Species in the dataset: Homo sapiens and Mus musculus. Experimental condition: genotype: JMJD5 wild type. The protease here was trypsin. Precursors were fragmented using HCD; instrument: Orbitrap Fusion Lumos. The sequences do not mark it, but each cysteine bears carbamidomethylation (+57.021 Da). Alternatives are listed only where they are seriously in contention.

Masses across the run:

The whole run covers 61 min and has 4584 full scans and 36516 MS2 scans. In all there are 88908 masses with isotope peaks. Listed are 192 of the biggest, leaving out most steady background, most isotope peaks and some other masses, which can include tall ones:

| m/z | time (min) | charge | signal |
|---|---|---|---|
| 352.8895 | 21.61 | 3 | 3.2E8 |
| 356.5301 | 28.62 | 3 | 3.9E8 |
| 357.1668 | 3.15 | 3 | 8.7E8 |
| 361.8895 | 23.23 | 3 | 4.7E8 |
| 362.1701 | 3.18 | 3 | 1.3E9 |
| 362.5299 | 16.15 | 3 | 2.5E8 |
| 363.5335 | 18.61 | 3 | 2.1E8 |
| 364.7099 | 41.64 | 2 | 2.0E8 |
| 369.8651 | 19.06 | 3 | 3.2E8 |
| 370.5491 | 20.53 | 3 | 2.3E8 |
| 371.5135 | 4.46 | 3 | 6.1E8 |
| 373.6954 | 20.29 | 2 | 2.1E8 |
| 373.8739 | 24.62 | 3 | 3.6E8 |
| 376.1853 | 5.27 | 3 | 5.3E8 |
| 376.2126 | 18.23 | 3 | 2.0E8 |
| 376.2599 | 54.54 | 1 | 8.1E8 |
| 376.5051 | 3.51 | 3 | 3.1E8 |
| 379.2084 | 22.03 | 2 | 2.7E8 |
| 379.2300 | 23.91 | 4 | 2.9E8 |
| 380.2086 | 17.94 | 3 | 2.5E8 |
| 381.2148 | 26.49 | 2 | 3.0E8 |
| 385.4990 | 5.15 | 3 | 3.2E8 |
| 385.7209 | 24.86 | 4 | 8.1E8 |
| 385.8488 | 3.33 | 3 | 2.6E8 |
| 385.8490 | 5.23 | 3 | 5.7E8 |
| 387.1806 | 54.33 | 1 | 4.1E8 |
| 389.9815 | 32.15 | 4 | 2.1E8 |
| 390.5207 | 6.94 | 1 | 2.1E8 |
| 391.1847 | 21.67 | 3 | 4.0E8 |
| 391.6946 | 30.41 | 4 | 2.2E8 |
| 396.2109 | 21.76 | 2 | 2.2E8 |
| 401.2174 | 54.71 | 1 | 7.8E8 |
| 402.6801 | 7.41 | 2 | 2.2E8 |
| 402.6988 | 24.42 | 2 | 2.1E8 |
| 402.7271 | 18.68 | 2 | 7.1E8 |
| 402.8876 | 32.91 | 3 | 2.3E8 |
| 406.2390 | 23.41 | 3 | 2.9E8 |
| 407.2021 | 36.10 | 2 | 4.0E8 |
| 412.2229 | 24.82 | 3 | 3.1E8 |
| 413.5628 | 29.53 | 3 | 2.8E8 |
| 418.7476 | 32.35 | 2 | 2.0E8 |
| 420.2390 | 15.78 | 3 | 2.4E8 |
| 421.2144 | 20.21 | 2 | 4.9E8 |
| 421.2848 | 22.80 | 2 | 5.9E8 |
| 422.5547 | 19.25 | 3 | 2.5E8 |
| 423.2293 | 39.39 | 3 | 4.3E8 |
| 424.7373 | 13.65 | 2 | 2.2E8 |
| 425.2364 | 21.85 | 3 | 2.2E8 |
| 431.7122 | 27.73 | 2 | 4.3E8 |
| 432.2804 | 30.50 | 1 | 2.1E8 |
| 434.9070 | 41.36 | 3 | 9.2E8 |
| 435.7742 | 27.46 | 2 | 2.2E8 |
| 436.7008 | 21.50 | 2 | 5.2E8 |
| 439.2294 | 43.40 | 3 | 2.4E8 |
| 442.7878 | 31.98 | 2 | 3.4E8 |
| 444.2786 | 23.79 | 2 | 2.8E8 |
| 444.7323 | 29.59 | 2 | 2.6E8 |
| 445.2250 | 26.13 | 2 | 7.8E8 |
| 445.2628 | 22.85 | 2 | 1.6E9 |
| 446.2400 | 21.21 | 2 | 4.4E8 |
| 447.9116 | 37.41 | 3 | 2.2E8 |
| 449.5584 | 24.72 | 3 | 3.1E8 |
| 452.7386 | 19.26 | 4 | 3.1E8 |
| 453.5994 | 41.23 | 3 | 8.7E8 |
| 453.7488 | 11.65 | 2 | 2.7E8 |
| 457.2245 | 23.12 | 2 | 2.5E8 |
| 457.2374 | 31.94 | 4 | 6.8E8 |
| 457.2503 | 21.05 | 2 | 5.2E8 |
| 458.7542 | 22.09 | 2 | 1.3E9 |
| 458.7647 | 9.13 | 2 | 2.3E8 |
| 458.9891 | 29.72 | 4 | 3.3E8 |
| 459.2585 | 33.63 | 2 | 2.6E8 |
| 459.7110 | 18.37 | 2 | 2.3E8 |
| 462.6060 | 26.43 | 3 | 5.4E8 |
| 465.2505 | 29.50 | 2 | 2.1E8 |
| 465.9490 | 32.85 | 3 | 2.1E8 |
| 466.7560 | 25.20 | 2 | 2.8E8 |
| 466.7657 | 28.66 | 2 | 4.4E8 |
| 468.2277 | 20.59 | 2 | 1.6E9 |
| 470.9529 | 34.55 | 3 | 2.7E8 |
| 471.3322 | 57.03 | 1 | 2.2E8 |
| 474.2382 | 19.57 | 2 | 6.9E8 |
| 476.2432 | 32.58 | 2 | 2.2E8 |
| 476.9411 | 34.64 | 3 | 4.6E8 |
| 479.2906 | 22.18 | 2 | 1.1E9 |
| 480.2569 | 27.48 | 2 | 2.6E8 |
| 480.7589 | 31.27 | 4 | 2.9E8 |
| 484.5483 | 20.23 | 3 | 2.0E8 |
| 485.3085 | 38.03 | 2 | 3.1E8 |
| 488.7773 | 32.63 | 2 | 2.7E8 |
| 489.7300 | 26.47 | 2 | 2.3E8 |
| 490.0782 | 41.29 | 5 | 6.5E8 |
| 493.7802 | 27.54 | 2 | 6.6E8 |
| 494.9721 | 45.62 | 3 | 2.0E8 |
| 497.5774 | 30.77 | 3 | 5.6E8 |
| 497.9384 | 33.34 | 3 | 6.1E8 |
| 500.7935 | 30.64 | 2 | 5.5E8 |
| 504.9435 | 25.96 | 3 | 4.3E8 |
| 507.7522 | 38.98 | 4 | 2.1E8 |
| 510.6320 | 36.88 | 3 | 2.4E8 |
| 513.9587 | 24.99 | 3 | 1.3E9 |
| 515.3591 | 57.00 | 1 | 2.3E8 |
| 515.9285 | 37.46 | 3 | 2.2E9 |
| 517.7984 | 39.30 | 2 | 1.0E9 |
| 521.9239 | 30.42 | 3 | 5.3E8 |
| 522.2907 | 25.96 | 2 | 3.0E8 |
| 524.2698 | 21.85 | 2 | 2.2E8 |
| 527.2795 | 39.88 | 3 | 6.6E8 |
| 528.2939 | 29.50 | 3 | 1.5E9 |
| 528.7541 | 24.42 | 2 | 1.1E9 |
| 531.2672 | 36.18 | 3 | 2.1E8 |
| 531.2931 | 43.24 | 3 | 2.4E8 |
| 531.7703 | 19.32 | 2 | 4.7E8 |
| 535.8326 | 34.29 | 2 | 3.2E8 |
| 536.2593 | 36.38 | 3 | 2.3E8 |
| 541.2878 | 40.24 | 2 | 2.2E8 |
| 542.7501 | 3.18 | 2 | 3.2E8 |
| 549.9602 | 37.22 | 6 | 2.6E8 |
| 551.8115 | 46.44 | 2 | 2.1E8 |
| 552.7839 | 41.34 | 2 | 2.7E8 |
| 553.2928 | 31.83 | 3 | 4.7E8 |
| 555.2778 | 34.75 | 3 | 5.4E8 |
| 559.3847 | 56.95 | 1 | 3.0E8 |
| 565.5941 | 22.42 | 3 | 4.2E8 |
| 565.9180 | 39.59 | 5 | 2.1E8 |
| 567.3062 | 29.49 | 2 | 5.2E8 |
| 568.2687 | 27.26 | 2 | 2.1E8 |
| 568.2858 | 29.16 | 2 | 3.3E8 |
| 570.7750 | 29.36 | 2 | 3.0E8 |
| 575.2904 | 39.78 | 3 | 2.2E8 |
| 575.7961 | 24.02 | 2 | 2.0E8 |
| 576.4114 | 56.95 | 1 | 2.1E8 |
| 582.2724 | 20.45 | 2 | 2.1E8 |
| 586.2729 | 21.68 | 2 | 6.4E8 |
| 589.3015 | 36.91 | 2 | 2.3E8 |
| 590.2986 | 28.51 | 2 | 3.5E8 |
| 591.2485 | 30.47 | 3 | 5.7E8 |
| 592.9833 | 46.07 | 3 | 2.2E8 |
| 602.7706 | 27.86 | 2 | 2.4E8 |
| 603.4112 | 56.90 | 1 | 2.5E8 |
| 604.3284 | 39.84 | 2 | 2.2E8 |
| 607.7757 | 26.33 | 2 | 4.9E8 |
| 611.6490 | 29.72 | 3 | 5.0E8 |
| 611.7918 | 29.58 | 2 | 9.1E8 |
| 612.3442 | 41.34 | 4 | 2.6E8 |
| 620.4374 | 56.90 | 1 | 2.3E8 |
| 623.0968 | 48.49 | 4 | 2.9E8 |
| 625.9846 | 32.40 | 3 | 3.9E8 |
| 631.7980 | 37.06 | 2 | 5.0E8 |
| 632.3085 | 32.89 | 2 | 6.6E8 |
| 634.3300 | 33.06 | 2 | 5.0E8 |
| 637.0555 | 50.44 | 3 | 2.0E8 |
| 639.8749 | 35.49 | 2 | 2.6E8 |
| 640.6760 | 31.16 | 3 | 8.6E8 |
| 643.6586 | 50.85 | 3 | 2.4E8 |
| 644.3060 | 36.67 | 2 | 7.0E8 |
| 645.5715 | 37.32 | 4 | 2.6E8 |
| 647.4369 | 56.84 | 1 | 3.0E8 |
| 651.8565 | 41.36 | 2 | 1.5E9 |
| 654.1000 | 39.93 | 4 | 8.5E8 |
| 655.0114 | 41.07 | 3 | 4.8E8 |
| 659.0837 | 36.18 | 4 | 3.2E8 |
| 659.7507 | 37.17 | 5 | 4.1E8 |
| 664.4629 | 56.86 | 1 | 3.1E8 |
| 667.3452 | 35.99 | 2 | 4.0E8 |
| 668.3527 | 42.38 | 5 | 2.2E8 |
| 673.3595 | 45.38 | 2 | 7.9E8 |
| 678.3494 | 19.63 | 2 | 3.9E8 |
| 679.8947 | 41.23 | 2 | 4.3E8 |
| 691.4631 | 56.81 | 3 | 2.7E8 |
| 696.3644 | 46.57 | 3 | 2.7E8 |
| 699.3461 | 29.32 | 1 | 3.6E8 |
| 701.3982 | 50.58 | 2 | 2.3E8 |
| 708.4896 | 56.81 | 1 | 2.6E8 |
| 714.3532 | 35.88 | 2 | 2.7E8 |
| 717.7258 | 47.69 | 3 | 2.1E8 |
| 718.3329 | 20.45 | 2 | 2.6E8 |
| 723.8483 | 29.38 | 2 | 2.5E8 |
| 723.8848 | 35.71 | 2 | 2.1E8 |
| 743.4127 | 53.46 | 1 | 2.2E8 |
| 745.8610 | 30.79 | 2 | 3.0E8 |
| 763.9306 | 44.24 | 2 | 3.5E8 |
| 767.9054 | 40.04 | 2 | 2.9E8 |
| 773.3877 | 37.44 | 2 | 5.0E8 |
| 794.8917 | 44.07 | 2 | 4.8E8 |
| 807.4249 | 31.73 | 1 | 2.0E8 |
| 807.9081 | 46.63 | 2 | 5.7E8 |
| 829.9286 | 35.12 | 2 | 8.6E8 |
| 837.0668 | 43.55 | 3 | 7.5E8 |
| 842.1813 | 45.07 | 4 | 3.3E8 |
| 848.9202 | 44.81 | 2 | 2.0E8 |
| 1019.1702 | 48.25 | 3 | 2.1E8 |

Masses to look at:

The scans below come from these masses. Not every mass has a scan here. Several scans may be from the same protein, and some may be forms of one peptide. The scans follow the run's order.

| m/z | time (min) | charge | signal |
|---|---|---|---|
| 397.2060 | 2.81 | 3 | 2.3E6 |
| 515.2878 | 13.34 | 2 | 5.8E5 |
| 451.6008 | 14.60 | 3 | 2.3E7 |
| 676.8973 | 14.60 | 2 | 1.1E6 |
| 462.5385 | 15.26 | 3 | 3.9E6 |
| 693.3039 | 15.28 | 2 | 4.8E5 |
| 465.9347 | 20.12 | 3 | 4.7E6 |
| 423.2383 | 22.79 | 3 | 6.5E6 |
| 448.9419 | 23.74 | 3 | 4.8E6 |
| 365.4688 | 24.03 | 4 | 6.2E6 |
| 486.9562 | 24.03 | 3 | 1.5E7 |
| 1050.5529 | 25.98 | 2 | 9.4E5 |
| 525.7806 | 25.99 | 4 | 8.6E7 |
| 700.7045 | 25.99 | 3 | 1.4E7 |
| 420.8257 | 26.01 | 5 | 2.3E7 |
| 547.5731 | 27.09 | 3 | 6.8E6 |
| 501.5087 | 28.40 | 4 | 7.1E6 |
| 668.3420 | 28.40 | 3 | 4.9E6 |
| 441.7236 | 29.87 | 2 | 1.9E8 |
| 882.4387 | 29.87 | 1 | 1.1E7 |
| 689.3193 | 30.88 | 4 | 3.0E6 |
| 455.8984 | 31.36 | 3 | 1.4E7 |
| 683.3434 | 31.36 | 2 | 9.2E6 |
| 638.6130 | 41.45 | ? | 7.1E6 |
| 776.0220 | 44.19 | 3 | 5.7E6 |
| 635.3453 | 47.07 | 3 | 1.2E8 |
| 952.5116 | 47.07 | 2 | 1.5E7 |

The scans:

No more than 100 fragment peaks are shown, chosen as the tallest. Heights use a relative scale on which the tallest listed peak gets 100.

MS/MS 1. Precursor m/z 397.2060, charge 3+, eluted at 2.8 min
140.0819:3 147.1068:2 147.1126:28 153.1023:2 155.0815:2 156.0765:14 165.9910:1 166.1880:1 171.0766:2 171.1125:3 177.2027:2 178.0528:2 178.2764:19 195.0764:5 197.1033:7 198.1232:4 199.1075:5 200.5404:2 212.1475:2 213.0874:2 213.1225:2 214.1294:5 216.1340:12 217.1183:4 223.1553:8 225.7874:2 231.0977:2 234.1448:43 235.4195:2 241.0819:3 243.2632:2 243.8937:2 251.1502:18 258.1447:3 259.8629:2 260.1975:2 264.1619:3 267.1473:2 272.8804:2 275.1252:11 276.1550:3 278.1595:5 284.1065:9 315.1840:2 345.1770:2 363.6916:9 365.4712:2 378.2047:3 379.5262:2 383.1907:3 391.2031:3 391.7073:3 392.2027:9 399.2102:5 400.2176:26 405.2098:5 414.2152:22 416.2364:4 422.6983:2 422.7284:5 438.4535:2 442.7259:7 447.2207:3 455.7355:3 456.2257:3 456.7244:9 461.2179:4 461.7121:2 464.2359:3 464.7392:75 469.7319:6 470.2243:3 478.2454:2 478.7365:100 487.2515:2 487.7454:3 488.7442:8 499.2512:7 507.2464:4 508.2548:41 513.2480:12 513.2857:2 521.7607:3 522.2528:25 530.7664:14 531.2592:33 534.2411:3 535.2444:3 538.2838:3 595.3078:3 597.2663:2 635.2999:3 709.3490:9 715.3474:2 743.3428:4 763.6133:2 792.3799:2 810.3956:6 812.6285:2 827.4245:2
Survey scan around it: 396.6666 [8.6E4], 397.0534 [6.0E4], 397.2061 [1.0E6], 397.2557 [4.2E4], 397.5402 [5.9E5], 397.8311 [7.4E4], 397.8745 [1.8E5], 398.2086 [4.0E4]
Annotated peaks:
- 147.11: y1
- 234.14: y2
- 464.24: y4
- 635.30: y6
- 488.74: y9^2+
- 214.13: b2
- 399.21: b4
- 278.16: b5^2+
- 363.69: b7^2+
- 827.42: b8
- 414.22: b8^2+
- 478.74: b9^2+
- 522.25: b10^2+
- 216.13: y2-H2O
- 217.12: y2-NH3
- 345.18: y3-H2O
- 197.10: b2-NH3
- 538.28: b5-NH3
- 595.31: b6-NH3
- 709.35: b7-NH3
- 810.40: b8-NH3
- 405.21: b8-H2O^2+
- 469.73: b9-H2O^2+
- 470.22: b9-NH3^2+
- 513.25: b10-H2O^2+
- 391.20: precursor-H2O^3+
- 213.09: TE-H2O internal
- 231.10: TE internal
Peptide: GRGQRGNTESK
Reliability: almost certain

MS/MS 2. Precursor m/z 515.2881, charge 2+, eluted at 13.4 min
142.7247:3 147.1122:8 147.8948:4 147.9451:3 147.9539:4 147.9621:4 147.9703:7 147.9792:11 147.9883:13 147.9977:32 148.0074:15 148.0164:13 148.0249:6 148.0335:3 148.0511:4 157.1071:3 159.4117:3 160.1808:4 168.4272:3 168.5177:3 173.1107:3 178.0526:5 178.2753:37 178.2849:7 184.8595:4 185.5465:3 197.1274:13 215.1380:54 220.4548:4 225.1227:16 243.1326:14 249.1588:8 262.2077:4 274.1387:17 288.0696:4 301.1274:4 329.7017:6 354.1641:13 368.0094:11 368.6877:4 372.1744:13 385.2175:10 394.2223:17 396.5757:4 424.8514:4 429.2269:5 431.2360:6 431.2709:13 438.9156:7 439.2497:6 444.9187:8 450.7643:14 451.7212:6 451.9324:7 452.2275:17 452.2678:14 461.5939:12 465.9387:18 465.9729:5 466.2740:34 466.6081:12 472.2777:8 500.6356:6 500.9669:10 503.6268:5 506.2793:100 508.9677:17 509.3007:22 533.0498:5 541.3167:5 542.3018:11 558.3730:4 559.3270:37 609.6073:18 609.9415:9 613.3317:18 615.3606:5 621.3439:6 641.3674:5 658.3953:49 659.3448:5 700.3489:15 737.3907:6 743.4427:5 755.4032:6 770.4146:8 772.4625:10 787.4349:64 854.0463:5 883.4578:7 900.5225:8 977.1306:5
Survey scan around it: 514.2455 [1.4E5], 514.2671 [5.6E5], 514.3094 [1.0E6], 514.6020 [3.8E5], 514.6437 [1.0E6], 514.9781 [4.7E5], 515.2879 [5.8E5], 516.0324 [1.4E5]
Annotated peaks:
- 147.11: y1
- 431.27: y3
- 559.33: y4
- 658.40: y5
- 329.70: y5^2+
- 787.43: y6
- 394.22: y6^2+
- 900.52: y7
- 450.76: y7^2+
- 243.13: b2
- 372.17: b3
- 755.40: b6
- 883.46: b7
- 541.32: y4-H2O
- 542.30: y4-NH3
- 641.37: y5-NH3
- 770.41: y6-NH3
- 385.22: y6-H2O^2+
- 225.12: b2-H2O
- 354.16: b3-H2O
- 737.39: b6-H2O
- 215.14: a2
- 506.28: precursor-H2O^2+
Peptide: ELEVQRQK
Reliability: almost certain

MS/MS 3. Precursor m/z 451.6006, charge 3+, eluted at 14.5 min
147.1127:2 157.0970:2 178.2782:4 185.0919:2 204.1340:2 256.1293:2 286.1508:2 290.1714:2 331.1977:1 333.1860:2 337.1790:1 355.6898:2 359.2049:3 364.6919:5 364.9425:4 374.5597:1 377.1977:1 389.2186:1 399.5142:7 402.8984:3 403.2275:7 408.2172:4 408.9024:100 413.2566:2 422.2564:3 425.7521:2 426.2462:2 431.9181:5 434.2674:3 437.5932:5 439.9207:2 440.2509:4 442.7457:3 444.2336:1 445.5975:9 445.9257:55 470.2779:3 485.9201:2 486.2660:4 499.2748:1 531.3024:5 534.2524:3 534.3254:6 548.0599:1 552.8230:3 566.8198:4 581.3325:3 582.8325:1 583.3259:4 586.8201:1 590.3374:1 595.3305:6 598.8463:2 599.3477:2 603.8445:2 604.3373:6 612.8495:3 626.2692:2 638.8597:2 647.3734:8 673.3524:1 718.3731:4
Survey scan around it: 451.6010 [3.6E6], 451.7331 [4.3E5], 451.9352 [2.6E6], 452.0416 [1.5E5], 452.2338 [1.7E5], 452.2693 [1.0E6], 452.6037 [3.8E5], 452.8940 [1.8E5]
Annotated peaks:
- 147.11: y1
- 204.13: y2
- 389.22: y5
- 486.27: y6
- 534.33: y11^2+
- 598.85: y12^2+
- 286.15: b2
- 434.27: b7^2+
- 603.84: b12^2+
- 590.34: y12-NH3^2+
- 425.75: b7-NH3^2+
- 531.30: b10-NH3^2+
- 566.82: b11-NH3^2+
- 595.33: b12-NH3^2+
- 445.60: precursor-H2O^3+
- 445.93: precursor-NH3^3+
- 599.35: y12^2+ iso1
Peptide: RELGVRRPGGAGK
Reliability: almost certain

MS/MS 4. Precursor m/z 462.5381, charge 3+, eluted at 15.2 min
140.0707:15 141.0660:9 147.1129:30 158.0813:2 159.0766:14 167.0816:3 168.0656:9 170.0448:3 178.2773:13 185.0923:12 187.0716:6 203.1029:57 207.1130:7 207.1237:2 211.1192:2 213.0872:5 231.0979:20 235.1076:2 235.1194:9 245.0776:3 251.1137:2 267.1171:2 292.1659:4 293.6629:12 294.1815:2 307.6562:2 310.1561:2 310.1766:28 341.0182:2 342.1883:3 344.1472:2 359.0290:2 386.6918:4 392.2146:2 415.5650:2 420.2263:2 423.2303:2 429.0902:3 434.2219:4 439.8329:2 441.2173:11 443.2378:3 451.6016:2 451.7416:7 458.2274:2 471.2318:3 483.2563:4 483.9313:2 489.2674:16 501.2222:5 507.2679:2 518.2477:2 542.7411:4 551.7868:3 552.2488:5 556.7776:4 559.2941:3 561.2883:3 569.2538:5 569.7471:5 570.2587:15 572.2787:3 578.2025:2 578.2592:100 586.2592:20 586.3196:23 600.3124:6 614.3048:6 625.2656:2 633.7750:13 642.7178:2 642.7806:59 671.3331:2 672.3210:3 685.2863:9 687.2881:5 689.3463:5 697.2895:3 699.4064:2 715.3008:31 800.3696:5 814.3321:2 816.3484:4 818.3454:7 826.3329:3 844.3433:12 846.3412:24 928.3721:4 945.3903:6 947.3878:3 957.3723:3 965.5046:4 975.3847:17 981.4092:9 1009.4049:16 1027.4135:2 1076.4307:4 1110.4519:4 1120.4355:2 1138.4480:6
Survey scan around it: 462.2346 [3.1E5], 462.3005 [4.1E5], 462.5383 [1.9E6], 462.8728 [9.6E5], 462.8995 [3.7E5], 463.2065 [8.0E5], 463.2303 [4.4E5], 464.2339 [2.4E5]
Annotated peaks:
- 147.11: y1
- 310.18: y2
- 441.22: y3
- 570.26: y4
- 685.29: y5
- 814.33: y6
- 928.37: y7
- 542.74: y8^2+
- 578.26: y9^2+
- 642.78: y10^2+
- 231.10: b2
- 572.28: b5
- 816.35: b7
- 945.39: b8
- 1076.43: b9
- 292.17: y2-H2O
- 552.25: y4-H2O
- 569.25: y9-H2O^2+
- 569.75: y9-NH3^2+
- 633.78: y10-H2O^2+
- 213.09: b2-H2O
- 203.10: a2
- 245.08: ED internal
- 342.19: ARN internal
- 471.23: EARN internal
Peptide: TEARNEDEMYK
Reliability: almost certain
Looks chimeric with: GEPHHELPPGSTK (3+, m/z 462.56): b2 187.07, y4 392.21, y5 489.27, y6 586.32, b6 687.29, y7 699.41, b7 800.37, y9 965.50

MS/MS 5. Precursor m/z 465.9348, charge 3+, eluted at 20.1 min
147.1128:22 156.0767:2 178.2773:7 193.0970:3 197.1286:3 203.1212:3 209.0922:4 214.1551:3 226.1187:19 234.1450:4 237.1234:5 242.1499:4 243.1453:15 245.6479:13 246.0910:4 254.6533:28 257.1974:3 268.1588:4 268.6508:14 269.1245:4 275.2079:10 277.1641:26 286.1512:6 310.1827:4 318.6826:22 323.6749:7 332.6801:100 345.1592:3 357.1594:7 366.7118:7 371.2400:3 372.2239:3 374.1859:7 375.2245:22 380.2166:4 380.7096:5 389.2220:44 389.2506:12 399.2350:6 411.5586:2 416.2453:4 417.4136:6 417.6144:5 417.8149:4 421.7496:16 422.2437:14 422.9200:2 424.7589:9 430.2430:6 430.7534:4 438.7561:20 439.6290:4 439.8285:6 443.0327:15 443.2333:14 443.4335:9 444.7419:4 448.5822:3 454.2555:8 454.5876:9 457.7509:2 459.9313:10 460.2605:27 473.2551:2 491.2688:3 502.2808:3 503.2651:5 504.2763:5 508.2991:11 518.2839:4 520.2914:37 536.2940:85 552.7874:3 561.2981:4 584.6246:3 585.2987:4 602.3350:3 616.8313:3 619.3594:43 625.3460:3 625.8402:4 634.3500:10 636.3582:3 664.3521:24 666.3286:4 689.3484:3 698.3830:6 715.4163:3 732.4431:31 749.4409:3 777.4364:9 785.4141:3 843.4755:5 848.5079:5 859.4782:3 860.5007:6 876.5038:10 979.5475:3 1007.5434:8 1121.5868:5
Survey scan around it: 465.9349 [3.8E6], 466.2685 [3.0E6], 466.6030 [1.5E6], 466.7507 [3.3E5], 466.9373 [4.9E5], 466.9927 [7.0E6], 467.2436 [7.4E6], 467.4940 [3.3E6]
Annotated peaks:
- 147.11: y1
- 275.21: y2
- 389.25: y3
- 520.29: y4
- 619.36: y5
- 310.18: y5^2+
- 732.44: y6
- 860.50: y7
- 430.75: y7^2+
- 422.92: y10^3+
- 286.15: b2
- 399.24: b3
- 536.29: b4
- 268.65: b4^2+
- 664.35: b5
- 332.68: b5^2+
- 777.44: b6
- 389.22: b6^2+
- 876.50: b7
- 438.76: b7^2+
- 1007.54: b8
- 504.28: b8^2+
- 1121.59: b9
- 561.30: b9^2+
- 625.35: b10^2+
- 257.20: y2-H2O
- 372.22: y3-NH3
- 502.28: y4-H2O
- 503.27: y4-NH3
- 602.34: y5-NH3
- 715.42: y6-NH3
- 843.48: y7-NH3
- 422.24: y7-NH3^2+
- 269.12: b2-NH3
- 518.28: b4-H2O
- 323.67: b5-H2O^2+
- 380.22: b6-H2O^2+
- 380.71: b6-NH3^2+
- 859.48: b7-NH3
- 430.24: b7-NH3^2+
- 552.79: b9-NH3^2+
- 616.83: b10-NH3^2+
- 371.24: a3
- 508.30: a4
- 636.36: a5
- 749.44: a6
- 848.51: a7
- 979.55: a8
- 459.93: precursor-H2O^3+
- 460.26: precursor-NH3^3+
- 214.16: QL-CO internal
- 242.15: QL internal
- 243.15: NK internal
- 246.09: MN internal
- 345.16: VMN internal
- 374.19: MNK internal
- 473.26: VMNK internal
Peptide: ERLHQLVMNKK
Reliability: almost certain

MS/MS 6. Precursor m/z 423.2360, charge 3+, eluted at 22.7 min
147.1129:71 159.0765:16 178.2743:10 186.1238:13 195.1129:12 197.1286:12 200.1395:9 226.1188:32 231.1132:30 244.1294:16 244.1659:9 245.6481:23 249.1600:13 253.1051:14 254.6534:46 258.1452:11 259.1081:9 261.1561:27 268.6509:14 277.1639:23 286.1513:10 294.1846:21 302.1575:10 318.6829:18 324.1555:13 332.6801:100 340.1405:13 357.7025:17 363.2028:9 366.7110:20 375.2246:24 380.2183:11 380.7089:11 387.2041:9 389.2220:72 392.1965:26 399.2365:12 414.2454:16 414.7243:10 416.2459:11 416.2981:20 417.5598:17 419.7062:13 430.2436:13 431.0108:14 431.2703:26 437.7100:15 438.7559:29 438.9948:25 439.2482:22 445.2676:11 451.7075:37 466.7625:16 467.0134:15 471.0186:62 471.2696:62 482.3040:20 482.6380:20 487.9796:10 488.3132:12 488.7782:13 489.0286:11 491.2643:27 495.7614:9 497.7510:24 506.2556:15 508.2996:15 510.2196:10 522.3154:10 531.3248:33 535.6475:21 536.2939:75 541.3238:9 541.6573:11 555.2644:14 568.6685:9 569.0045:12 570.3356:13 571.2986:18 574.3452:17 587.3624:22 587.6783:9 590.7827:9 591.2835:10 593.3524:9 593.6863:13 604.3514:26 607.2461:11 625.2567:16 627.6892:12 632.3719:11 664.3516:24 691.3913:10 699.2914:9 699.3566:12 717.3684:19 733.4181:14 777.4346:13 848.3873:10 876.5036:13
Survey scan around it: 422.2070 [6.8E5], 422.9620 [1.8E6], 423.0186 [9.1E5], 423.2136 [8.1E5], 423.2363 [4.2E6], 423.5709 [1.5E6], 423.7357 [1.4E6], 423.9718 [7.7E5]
Against scan 5, the neutral mass is about 128.10 Da lighter. The peaks in common include that scan's b4^2+, b5, b5^2+, b6, b6^2+, b7, b7^2+ and y1. Shifted by that mass, divided by the ion's charge: scan 5's y3 to 261.16 (y2 here), y4 to 392.20 (y3 here), y5 to 491.26 (y4 here), y6 to 604.35 (y5 here), y7^2+ to 366.71 (y6^2+ here).
Annotated peaks:
- 147.11: y1
- 261.16: y2
- 392.20: y3
- 491.26: y4
- 604.35: y5
- 366.71: y6^2+
- 286.15: b2
- 399.24: b3
- 536.29: b4
- 268.65: b4^2+
- 664.35: b5
- 332.68: b5^2+
- 777.43: b6
- 389.22: b6^2+
- 876.50: b7
- 438.76: b7^2+
- 244.13: y2-NH3
- 380.22: b6-H2O^2+
- 380.71: b6-NH3^2+
- 430.24: b7-NH3^2+
- 495.76: b8-NH3^2+
- 508.30: a4
- 417.56: precursor-NH3^3+
Peptide: ERLHQLVMNK
Reliability: almost certain

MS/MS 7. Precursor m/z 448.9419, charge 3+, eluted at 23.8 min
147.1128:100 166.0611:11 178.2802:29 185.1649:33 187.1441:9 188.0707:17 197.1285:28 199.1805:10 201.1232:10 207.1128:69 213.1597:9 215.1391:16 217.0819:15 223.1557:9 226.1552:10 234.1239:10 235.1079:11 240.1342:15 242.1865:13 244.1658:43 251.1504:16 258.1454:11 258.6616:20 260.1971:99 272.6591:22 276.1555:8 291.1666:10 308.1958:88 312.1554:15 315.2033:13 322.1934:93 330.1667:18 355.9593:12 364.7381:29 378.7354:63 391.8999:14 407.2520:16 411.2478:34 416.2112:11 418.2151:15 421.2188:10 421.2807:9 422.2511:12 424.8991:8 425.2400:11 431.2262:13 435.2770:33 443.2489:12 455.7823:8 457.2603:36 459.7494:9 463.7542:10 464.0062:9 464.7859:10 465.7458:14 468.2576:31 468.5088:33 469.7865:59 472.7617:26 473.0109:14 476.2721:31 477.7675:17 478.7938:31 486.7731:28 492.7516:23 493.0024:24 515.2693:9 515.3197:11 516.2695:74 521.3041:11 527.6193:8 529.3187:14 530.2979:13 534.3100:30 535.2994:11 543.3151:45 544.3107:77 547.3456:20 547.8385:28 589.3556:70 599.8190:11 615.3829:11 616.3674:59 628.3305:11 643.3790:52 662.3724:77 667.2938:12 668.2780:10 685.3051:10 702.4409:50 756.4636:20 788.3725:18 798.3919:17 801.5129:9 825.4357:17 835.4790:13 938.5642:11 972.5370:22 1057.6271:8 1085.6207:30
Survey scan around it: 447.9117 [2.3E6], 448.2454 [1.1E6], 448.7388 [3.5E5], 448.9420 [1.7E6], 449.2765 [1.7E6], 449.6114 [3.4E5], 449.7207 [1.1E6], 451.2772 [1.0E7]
Annotated peaks:
- 147.11: y1
- 260.20: y2
- 476.27: y4
- 589.36: y5
- 702.44: y6
- 801.51: y7
- 938.56: y8
- 469.79: y8^2+
- 547.84: y9^2+
- 616.37: y10^2+
- 411.25: y10^3+
- 251.15: b2
- 407.25: b3
- 544.31: b4
- 272.66: b4^2+
- 643.38: b5
- 322.19: b5^2+
- 756.46: b6
- 378.74: b6^2+
- 435.28: b7^2+
- 478.79: b8^2+
- 1085.62: b9
- 543.32: b9^2+
- 242.19: y2-H2O
- 534.31: b9-H2O^2+
- 223.16: a2
- 615.38: a5
- 1057.63: a9
- 185.16: VI-CO internal
- 201.12: LS internal
- 213.16: VI internal
- 217.08: SE internal
- 312.16: LSE-H2O internal
- 330.17: LSE internal
- 431.23: HRH internal
- 443.25: ILSE internal
- 530.30: HRHV internal
Peptide: IHRHVILSEIK
Reliability: almost certain

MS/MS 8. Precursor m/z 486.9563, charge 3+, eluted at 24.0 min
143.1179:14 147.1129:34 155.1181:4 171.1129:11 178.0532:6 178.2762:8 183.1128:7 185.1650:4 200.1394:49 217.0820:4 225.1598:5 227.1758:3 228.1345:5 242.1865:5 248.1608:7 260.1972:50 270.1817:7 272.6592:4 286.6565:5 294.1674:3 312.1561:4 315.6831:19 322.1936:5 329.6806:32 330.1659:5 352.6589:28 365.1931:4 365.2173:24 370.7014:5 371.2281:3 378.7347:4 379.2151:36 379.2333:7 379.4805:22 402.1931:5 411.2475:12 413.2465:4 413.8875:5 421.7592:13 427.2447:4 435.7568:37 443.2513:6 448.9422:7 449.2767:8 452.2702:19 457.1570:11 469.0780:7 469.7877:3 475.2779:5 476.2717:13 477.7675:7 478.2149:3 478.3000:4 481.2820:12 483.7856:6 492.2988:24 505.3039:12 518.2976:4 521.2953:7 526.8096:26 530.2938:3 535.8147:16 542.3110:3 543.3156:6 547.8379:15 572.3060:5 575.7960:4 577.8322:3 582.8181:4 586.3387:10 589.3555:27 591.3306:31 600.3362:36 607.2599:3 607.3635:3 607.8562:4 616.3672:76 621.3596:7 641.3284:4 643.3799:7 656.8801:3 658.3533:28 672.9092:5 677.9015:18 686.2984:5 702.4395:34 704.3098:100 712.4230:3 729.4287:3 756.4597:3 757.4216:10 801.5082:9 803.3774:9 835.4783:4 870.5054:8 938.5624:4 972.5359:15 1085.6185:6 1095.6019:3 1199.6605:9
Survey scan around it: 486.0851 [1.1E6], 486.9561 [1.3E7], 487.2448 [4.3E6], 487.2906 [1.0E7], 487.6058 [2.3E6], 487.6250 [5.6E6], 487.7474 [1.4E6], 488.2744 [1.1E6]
Against scan 7, this peptide measures about 114.04 Da heavier. The peaks in common include scan 7's y5, y6, y7, y8, y8^2+, y9^2+, y10^2+ and y10^3+. Moved by the same mass, divided by the ion's charge: that scan's b2 to 365.19 (b3 here), b3 to 521.30 (b4 here), b4 to 658.35 (b5 here), b4^2+ to 329.68 (b5^2+ here), b5 to 757.42 (b6 here).
Annotated peaks:
- 147.11: y1
- 260.20: y2
- 476.27: y4
- 589.36: y5
- 702.44: y6
- 801.51: y7
- 938.56: y8
- 469.79: y8^2+
- 547.84: y9^2+
- 616.37: y10^2+
- 411.25: y10^3+
- 672.91: y11^2+
- 448.94: y11^3+
- 228.13: b2
- 365.19: b3
- 521.30: b4
- 658.35: b5
- 329.68: b5^2+
- 757.42: b6
- 379.22: b6^2+
- 870.51: b7
- 435.76: b7^2+
- 492.30: b8^2+
- 535.81: b9^2+
- 1199.66: b10
- 600.34: b10^2+
- 656.88: b11^2+
- 242.19: y2-H2O
- 371.23: y3-H2O
- 607.36: y10-H2O^2+
- 607.86: y10-NH3^2+
- 641.33: b5-NH3
- 370.70: b6-NH3^2+
- 427.24: b7-NH3^2+
- 483.79: b8-NH3^2+
- 526.81: b9-H2O^2+
- 591.33: b10-H2O^2+
- 200.14: a2
- 729.43: a6
- 481.28: precursor-NH3^3+
- 217.08: SE internal
- 227.18: IL internal
- 294.17: HR internal
- 312.16: LSE-H2O internal
- 330.17: LSE internal
- 443.25: ILSE internal
- 530.29: HRHV internal
- 449.28: y11^3+ iso1
Peptide: NIHRHVILSEIK
Reliability: almost certain
Looks chimeric with: GLVPEDDTK (2+, m/z 487.24): b2 171.11, y2 248.16, b3 270.18, y4 478.21, y5 607.26, y6 704.31, y7 803.38

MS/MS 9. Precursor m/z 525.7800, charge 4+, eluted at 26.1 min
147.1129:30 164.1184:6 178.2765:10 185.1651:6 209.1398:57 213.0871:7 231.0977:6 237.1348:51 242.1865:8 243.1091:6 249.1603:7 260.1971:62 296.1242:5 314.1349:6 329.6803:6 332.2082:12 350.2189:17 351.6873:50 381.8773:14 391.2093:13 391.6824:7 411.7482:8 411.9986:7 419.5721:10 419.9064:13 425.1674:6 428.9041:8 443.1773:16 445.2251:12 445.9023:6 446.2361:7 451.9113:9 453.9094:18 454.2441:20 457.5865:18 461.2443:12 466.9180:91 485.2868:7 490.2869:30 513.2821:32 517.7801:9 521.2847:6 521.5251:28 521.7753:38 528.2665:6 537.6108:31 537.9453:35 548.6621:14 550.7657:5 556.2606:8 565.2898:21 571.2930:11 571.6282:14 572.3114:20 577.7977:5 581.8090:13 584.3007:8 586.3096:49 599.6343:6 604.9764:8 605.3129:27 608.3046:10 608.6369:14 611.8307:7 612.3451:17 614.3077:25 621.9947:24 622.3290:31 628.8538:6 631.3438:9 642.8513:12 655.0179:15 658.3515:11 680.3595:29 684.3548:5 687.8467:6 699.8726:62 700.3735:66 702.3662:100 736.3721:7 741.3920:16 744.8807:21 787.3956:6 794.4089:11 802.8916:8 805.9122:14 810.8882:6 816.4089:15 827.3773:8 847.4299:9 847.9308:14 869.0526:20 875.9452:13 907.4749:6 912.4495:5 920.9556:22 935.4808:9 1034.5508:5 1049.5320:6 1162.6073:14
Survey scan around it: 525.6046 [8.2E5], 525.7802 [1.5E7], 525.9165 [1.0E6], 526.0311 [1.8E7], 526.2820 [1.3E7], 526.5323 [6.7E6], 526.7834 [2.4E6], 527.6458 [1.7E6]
Annotated peaks:
- 147.11: y1
- 260.20: y2
- 490.29: y4
- 605.31: y5
- 702.37: y6
- 351.69: y6^2+
- 816.41: y7
- 611.83: y10^2+
- 680.36: y11^2+
- 453.91: y11^3+
- 744.88: y12^2+
- 794.41: y13^2+
- 875.95: y14^2+
- 584.30: y14^3+
- 621.99: y15^3+
- 655.02: y16^3+
- 237.13: b2
- 350.22: b3
- 513.28: b4
- 612.35: b5
- 741.39: b6
- 1034.55: b8
- 517.78: b8^2+
- 586.31: b9^2+
- 391.21: b9^3+
- 642.85: b10^2+
- 428.90: b10^3+
- 699.87: b11^2+
- 466.92: b11^3+
- 805.91: b13^2+
- 537.61: b13^3+
- 571.29: b14^3+
- 920.96: b15^2+
- 614.31: b15^3+
- 242.19: y2-H2O
- 684.35: y6-H2O
- 1049.53: y9-NH3
- 736.37: y12-NH3^2+
- 332.21: b3-H2O
- 577.80: b9-NH3^2+
- 847.43: b14-H2O^2+
- 847.93: b14-NH3^2+
- 209.14: a2
- 485.29: a4
- 521.53: precursor-NH3^4+
- 213.09: PD internal
- 231.10: TE internal
- 296.12: PDT-H2O internal
- 314.13: PDT internal
- 443.18: PDTE internal
- 556.26: PDTEL internal
- 454.24: y11^3+ iso1
- 521.78: precursor-NH3^4+ iso1
- 537.95: b13^3+ iso1
- 571.63: b14^3+ iso1
- 622.33: y15^3+ iso1
- 700.37: b11^2+ iso1
Peptide: HVLYVEHRHLNPDTELK
Reliability: almost certain

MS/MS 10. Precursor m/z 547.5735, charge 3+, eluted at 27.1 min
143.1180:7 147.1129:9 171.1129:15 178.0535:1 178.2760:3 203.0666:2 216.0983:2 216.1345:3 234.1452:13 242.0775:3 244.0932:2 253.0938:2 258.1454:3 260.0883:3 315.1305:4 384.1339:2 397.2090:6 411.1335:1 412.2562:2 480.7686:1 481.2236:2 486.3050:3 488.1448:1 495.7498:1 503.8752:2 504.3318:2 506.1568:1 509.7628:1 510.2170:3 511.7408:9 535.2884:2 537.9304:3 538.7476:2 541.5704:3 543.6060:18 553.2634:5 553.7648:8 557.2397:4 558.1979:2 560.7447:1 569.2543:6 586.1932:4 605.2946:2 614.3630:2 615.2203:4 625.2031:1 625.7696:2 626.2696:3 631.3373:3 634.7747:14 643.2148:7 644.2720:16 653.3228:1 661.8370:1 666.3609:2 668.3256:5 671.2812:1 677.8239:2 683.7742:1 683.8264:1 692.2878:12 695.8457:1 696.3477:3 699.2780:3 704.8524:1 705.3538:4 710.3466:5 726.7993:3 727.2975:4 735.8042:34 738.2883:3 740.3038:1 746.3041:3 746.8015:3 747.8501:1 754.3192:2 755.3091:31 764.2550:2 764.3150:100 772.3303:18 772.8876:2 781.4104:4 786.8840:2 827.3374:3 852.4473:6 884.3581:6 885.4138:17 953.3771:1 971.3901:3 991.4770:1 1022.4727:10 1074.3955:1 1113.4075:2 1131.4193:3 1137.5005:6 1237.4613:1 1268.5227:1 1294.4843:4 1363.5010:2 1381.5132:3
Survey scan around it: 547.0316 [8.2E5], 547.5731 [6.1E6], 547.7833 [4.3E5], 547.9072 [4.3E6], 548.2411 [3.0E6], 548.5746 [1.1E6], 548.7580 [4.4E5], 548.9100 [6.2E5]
Annotated peaks:
- 147.11: y1
- 234.15: y2
- 397.21: y3
- 557.24: y4
- 644.27: y5
- 772.33: y6
- 885.41: y7
- 1022.47: y8
- 511.74: y8^2+
- 1137.50: y9
- 569.25: y9^2+
- 634.77: y10^2+
- 692.29: y11^2+
- 735.80: y12^2+
- 764.32: y13^2+
- 171.11: b2
- 258.15: b3
- 216.13: y2-H2O
- 754.32: y6-H2O
- 755.31: y6-NH3
- 560.74: y9-NH3^2+
- 625.77: y10-H2O^2+
- 683.77: y11-NH3^2+
- 726.80: y12-H2O^2+
- 727.30: y12-NH3^2+
- 738.29: b7-H2O
- 143.12: a2
- 541.57: precursor-H2O^3+
- 203.07: SD internal
- 216.10: QS internal
- 242.08: GSD-H2O internal
- 253.09: DH internal
- 260.09: GSD internal
- 384.13: MDH internal
- 411.13: SCY internal
- 626.27: y10-H2O^2+ iso1
Peptide: LGSDMDHLQSCYSK
Reliability: almost certain

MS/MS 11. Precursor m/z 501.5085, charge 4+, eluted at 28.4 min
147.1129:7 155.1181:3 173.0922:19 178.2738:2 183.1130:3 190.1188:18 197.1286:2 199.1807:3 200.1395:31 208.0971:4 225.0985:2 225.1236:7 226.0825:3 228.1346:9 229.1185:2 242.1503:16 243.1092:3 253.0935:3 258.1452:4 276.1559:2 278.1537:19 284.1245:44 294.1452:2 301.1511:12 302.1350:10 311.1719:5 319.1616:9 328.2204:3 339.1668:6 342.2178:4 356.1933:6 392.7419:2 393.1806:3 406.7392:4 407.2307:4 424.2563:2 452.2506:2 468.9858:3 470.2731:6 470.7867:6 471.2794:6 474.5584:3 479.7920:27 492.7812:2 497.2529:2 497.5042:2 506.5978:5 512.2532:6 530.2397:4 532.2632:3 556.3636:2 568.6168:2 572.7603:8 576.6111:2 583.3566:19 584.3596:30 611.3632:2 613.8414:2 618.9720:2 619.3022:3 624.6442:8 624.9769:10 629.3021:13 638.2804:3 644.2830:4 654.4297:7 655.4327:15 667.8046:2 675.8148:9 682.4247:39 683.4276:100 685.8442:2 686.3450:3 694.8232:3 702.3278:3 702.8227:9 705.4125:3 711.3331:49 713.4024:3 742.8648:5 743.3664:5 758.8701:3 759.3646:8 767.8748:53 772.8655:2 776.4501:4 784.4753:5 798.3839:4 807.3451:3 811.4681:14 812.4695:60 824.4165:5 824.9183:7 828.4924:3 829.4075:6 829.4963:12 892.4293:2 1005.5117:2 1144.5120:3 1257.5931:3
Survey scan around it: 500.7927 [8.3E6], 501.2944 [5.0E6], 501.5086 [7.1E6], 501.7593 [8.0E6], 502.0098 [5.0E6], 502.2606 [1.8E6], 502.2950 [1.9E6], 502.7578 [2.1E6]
Annotated peaks:
- 147.11: y1
- 278.15: y2
- 393.18: y3
- 530.24: y4
- 644.28: y5
- 807.35: y6
- 675.81: y11^2+
- 711.33: y12^2+
- 474.56: y12^3+
- 767.87: y13^2+
- 512.25: y13^3+
- 824.42: y14^2+
- 242.15: b2
- 356.19: b3
- 702.33: y12-H2O^2+
- 702.82: y12-NH3^2+
- 758.87: y13-H2O^2+
- 759.36: y13-NH3^2+
- 225.12: b2-NH3
- 339.17: b3-NH3
- 452.25: b4-NH3
- 497.25: precursor-NH3^4+
- 301.15: ATQ internal
- 497.50: precursor-NH3^4+ iso1
- 824.92: y14^2+ iso1
Peptide: LQNIIASRATQYNHDMK
Reliability: almost certain

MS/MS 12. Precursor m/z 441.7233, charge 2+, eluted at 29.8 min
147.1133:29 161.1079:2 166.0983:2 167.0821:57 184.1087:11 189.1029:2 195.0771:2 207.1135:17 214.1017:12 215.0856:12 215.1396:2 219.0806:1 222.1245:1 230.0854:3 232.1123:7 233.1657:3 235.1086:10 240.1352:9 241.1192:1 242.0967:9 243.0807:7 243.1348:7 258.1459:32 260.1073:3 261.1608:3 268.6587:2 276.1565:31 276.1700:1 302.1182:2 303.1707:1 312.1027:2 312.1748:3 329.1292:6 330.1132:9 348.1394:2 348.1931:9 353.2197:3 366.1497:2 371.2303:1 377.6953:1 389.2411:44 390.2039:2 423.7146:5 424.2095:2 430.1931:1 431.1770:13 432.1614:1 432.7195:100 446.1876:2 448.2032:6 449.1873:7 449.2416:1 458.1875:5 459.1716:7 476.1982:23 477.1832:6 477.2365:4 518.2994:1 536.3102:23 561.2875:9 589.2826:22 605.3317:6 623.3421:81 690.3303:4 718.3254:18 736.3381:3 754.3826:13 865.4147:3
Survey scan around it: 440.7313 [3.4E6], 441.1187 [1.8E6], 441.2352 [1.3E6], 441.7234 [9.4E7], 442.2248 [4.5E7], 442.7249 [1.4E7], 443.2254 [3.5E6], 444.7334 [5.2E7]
Annotated peaks:
- 147.11: y1
- 276.16: y2
- 389.24: y3
- 536.31: y4
- 268.66: y4^2+
- 623.34: y5
- 312.17: y5^2+
- 754.38: y6
- 377.70: y6^2+
- 260.11: b2
- 736.34: b6
- 258.15: y2-H2O
- 371.23: y3-H2O
- 518.30: y4-H2O
- 605.33: y5-H2O
- 303.17: y5-H2O^2+
- 242.10: b2-H2O
- 243.08: b2-NH3
- 329.13: b3-H2O
- 330.11: b3-NH3
- 476.20: b4-H2O
- 477.18: b4-NH3
- 589.28: b5-H2O
- 718.33: b6-H2O
- 232.11: a2
- 432.72: precursor-H2O^2+
- 207.11: SF-CO internal
- 215.14: LE-CO internal
- 219.08: MS internal
- 233.17: FL-CO internal
- 235.11: SF internal
- 243.13: LE internal
- 261.16: FL internal
- 348.14: MSF-H2O internal
- 348.19: SFL internal
- 366.15: MSF internal
- 390.20: FLE internal
- 477.24: SFLE internal
Peptide: QMSFLEK
Reliability: almost certain

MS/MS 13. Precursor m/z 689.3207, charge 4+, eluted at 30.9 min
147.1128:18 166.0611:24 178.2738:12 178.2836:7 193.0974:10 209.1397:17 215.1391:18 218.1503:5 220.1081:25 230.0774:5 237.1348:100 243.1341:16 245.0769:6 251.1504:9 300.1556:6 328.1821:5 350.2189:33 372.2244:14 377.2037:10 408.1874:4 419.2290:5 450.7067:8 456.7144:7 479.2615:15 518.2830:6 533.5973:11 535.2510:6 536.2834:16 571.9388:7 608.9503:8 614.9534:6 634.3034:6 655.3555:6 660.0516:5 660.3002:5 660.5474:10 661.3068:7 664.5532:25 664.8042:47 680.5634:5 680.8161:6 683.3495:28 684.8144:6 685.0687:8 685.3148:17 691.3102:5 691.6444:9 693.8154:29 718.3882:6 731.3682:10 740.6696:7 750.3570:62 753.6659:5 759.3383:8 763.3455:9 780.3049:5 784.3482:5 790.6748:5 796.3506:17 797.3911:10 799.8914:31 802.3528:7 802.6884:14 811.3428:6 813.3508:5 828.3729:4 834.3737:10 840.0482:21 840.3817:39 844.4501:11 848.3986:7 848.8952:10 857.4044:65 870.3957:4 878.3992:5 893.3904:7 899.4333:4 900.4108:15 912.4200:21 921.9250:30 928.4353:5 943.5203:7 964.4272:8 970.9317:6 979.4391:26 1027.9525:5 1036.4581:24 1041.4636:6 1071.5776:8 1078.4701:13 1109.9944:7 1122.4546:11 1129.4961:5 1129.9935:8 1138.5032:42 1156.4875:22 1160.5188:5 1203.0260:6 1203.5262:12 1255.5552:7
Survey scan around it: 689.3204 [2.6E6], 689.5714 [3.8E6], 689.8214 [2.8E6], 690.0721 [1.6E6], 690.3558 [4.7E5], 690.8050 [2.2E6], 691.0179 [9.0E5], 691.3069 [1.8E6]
Annotated peaks:
- 147.11: y1
- 377.20: y3
- 634.30: y5
- 763.35: y6
- 900.41: y7
- 450.71: y7^2+
- 693.82: y11^2+
- 750.36: y12^2+
- 799.89: y13^2+
- 533.60: y13^3+
- 857.40: y14^2+
- 571.94: y14^3+
- 921.93: y15^2+
- 614.95: y15^3+
- 979.44: y16^2+
- 1036.46: y17^2+
- 691.31: y17^3+
- 1109.99: y18^2+
- 1138.50: y19^2+
- 759.34: y19^3+
- 1203.03: y20^2+
- 802.35: y20^3+
- 840.05: y21^3+
- 664.55: y22^4+
- 237.13: b2
- 350.22: b3
- 479.26: b4
- 536.28: b5
- 683.35: b6
- 797.39: b7
- 912.42: b8
- 456.71: b8^2+
- 1041.46: b9
- 1156.49: b10
- 1255.56: b11
- 848.40: y14-H2O^2+
- 848.90: y14-NH3^2+
- 970.93: y16-NH3^2+
- 1027.95: y17-NH3^2+
- 1129.50: y19-H2O^2+
- 1129.99: y19-NH3^2+
- 209.14: a2
- 655.36: a6
- 685.07: precursor-NH3^4+
- 215.14: LE-CO internal
- 230.08: ND internal
- 243.13: LE internal
- 245.08: DE internal
- 251.15: HL internal
- 300.16: LEG internal
- 664.80: y22^4+ iso1
- 685.31: precursor-NH3^4+ iso1
- 691.64: y17^3+ iso1
- 802.69: y20^3+ iso1
- 840.38: y21^3+ iso1
- 1203.53: y20^2+ iso1
Peptide: VHLEGFNDEDVISRQDHEQETEK
Reliability: almost certain

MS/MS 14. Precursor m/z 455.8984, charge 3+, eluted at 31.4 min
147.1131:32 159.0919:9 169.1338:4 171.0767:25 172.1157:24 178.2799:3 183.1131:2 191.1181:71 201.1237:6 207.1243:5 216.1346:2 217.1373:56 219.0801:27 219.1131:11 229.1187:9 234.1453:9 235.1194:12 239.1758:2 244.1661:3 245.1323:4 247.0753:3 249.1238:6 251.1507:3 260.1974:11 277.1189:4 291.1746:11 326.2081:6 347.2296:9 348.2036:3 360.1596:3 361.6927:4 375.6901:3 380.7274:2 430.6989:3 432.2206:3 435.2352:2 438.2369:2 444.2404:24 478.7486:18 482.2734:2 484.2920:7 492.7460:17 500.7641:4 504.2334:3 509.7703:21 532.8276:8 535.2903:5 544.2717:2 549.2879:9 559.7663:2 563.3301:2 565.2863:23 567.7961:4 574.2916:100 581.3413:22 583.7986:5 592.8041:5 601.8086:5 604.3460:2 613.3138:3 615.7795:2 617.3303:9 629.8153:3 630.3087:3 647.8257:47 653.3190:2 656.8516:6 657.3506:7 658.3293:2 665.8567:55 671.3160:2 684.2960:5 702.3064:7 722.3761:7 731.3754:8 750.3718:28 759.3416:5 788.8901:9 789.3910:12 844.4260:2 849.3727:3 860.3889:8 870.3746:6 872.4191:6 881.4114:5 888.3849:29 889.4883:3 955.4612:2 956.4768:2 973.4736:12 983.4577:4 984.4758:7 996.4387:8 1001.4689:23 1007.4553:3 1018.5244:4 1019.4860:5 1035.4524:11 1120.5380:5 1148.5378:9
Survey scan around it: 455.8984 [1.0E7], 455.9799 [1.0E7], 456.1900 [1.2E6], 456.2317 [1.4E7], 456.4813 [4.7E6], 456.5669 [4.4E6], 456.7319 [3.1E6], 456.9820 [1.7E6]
Annotated peaks:
- 147.11: y1
- 260.20: y2
- 604.35: y5
- 380.73: y6^2+
- 889.49: y7
- 1018.52: y8
- 509.77: y8^2+
- 574.29: y9^2+
- 647.83: y10^2+
- 432.22: y10^3+
- 219.11: b2
- 500.76: y8-H2O^2+
- 565.29: y9-H2O^2+
- 191.12: a2
- 159.09: imm W
Peptide: AFEEERASWLK
Reliability: almost certain
Looks chimeric with: MIDMPVERMHPHLSK (4+, m/z 455.98): y2 234.15, b2 245.13, y3 347.23, b3 360.16, y4 484.29, y5 581.34

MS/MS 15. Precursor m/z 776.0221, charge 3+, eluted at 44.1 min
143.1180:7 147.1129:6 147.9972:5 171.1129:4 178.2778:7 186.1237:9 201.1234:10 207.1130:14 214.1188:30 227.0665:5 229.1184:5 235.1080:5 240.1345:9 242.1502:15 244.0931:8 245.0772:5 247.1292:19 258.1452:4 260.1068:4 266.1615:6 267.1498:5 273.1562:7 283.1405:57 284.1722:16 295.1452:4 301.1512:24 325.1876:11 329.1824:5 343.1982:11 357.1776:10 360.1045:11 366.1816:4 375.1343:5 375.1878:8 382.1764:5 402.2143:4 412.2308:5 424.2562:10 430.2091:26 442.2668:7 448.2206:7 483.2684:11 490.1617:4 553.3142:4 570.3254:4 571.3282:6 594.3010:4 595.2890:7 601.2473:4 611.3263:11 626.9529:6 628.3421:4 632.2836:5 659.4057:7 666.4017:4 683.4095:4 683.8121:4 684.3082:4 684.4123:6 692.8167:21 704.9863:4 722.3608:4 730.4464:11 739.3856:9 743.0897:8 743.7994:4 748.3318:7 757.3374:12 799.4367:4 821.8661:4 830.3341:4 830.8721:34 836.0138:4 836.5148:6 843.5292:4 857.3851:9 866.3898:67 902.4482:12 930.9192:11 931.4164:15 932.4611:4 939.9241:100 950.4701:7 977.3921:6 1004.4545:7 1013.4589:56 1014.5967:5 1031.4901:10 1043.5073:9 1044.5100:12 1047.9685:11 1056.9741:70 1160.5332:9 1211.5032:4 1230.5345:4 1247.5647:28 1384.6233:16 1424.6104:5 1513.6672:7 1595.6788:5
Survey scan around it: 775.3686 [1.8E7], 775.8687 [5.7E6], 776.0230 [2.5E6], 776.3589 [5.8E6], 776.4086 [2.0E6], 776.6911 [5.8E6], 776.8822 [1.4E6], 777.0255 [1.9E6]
Annotated peaks:
- 147.11: y1
- 284.17: y2
- 412.23: y3
- 483.27: y4
- 611.33: y5
- 739.39: y6
- 902.45: y7
- 1031.49: y8
- 1160.53: y9
- 1247.56: y10
- 1384.62: y11
- 692.82: y11^2+
- 1513.67: y12
- 757.34: y12^2+
- 830.87: y13^2+
- 866.39: y14^2+
- 939.92: y15^2+
- 1013.46: y16^2+
- 1056.97: y17^2+
- 704.99: y17^3+
- 214.12: b2
- 301.15: b3
- 448.22: b4
- 595.29: b5
- 1424.61: b12
- 266.16: y2-H2O
- 594.30: y5-NH3
- 722.36: y6-NH3
- 1230.53: y10-NH3
- 683.81: y11-H2O^2+
- 684.31: y11-NH3^2+
- 748.33: y12-H2O^2+
- 821.87: y13-H2O^2+
- 857.39: y14-H2O^2+
- 930.92: y15-H2O^2+
- 931.42: y15-NH3^2+
- 1004.45: y16-H2O^2+
- 1047.97: y17-H2O^2+
- 283.14: b3-H2O
- 430.21: b4-H2O
- 186.12: a2
- 273.16: a3
- 201.12: LS internal
- 207.11: SF-CO internal
- 235.11: SF internal
- 267.15: FF-CO internal
- 295.15: FF internal
- 366.18: FFA internal
- 382.18: SFF internal
Peptide: (+43.01)-GLSFFAFEHSEEYQQAQHK
Reliability: highly likely

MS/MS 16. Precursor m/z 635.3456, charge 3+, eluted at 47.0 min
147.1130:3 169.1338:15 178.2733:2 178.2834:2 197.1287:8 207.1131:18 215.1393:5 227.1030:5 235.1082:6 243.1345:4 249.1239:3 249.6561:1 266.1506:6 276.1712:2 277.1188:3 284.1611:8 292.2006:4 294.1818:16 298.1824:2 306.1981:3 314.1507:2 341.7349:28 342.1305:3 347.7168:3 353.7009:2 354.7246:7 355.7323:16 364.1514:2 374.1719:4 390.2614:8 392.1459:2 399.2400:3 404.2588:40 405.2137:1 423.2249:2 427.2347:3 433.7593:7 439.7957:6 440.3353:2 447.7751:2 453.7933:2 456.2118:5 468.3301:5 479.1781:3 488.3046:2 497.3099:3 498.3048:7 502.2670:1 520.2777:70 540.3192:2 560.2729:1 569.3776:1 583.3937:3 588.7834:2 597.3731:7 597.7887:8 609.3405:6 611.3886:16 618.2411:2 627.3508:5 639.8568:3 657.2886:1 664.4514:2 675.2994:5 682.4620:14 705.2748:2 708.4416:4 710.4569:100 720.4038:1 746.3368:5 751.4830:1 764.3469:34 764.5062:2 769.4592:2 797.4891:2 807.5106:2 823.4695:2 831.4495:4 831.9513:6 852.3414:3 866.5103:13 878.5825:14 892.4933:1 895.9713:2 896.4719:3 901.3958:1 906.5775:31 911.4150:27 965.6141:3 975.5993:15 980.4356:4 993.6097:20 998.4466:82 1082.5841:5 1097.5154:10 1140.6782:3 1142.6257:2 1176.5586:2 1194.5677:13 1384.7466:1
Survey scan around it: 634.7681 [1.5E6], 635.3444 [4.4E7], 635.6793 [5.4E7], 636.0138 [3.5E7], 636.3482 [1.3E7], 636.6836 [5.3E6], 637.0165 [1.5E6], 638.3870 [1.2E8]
Annotated peaks:
- 147.11: y1
- 294.18: y2
- 423.22: y3
- 520.28: y4
- 764.35: y6
- 911.42: y7
- 456.21: y7^2+
- 998.45: y8
- 1097.52: y9
- 1194.57: y10
- 597.79: y10^2+
- 831.45: y14^2+
- 895.97: y15^2+
- 243.13: b2
- 498.30: b4
- 249.66: b4^2+
- 611.39: b5
- 306.20: b5^2+
- 710.46: b6
- 355.73: b6^2+
- 807.51: b7
- 404.26: b7^2+
- 906.58: b8
- 453.79: b8^2+
- 993.61: b9
- 497.31: b9^2+
- 1140.68: b10
- 1384.75: b12
- 276.17: y2-H2O
- 405.21: y3-H2O
- 502.27: y4-H2O
- 746.34: y6-H2O
- 980.44: y8-H2O
- 1176.56: y10-H2O
- 588.78: y10-H2O^2+
- 975.60: b9-H2O
- 488.30: b9-H2O^2+
- 215.14: a2
- 583.39: a5
- 682.46: a6
- 878.58: a8
- 965.61: a9
- 169.13: VP-CO internal
- 197.13: VP internal
- 207.11: SF-CO internal
- 227.10: PE internal
- 235.11: SF internal
- 249.12: FE-CO internal
- 266.15: PVS-H2O internal
- 277.12: FE internal
- 284.16: PVS internal
- 342.13: EDP internal
- 364.15: SFE internal
- 374.17: PEF internal
- 392.15: FED internal
- 468.33: VRLV internal
- 479.18: SFED internal
- 560.27: PVSFE internal
- 675.30: PVSFED internal
- 831.95: y14^2+ iso1
- 896.47: y15^2+ iso1
Peptide: LEVRLVPVSFEDPEFK
Reliability: almost certain

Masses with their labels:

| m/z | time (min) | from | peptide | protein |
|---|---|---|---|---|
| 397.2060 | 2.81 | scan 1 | GRGQRGNTESK | TCF25 |
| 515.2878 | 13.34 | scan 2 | ELEVQRQK | GIGYF2 |
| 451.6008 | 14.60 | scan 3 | RELGVRRPGGAGK | TCF25 |
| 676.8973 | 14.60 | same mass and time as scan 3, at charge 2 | RELGVRRPGGAGK | TCF25 |
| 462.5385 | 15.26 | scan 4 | TEARNEDEMYK | SSX2IP |
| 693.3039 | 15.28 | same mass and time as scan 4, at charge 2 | TEARNEDEMYK | SSX2IP |
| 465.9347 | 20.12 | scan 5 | ERLHQLVMNKK | SSX2IP |
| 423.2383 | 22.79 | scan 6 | ERLHQLVMNK | SSX2IP |
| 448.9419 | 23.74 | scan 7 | IHRHVILSEIK | TCF25 |
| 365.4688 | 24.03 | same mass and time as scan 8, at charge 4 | NIHRHVILSEIK | TCF25 |
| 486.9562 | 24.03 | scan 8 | NIHRHVILSEIK | TCF25 |
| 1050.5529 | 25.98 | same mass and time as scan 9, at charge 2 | HVLYVEHRHLNPDTELK | TCF25 |
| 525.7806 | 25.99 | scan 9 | HVLYVEHRHLNPDTELK | TCF25 |
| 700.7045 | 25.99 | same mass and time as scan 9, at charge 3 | HVLYVEHRHLNPDTELK | TCF25 |
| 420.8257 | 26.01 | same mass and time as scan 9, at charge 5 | HVLYVEHRHLNPDTELK | TCF25 |
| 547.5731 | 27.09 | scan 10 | LGSDMDHLQSCYSK | SSX2IP |
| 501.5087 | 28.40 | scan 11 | LQNIIASRATQYNHDMK | SSX2IP |
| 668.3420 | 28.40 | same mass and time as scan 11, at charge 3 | LQNIIASRATQYNHDMK | SSX2IP |
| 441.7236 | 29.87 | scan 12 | QMSFLEK | TCF25 |
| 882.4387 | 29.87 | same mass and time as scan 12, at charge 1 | QMSFLEK | TCF25 |
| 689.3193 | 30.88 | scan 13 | VHLEGFNDEDVISRQDHEQETEK | SSX2IP |
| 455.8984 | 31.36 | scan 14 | AFEEERASWLK | SSX2IP |
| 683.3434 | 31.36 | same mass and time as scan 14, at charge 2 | AFEEERASWLK | SSX2IP |
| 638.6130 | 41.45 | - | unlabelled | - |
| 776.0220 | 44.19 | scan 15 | (+43.01)-GLSFFAFEHSEEYQQAQHK | TCF25 |
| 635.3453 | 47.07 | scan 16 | LEVRLVPVSFEDPEFK | ATE1 |
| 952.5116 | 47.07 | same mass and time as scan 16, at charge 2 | LEVRLVPVSFEDPEFK | ATE1 |

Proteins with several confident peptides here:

- Scans 1, 3, 7, 8, 9, 12 and 15: 7 peptides of Ribosome quality control complex subunit TCF25 (TCF25, Q9BQ70). These scans cover residues 41-53, 95-105, 176-192, 244-262, 350-356 and 554-565 of its 676 residues.
- Scans 4, 5, 6, 10, 11, 13 and 14: 7 peptides of Afadin- and alpha-actinin-binding protein (SSX2IP, Q9Y2D8). These scans cover residues 127-140, 183-199, 210-220, 247-257, 363-385 and 466-476 of its 614 residues.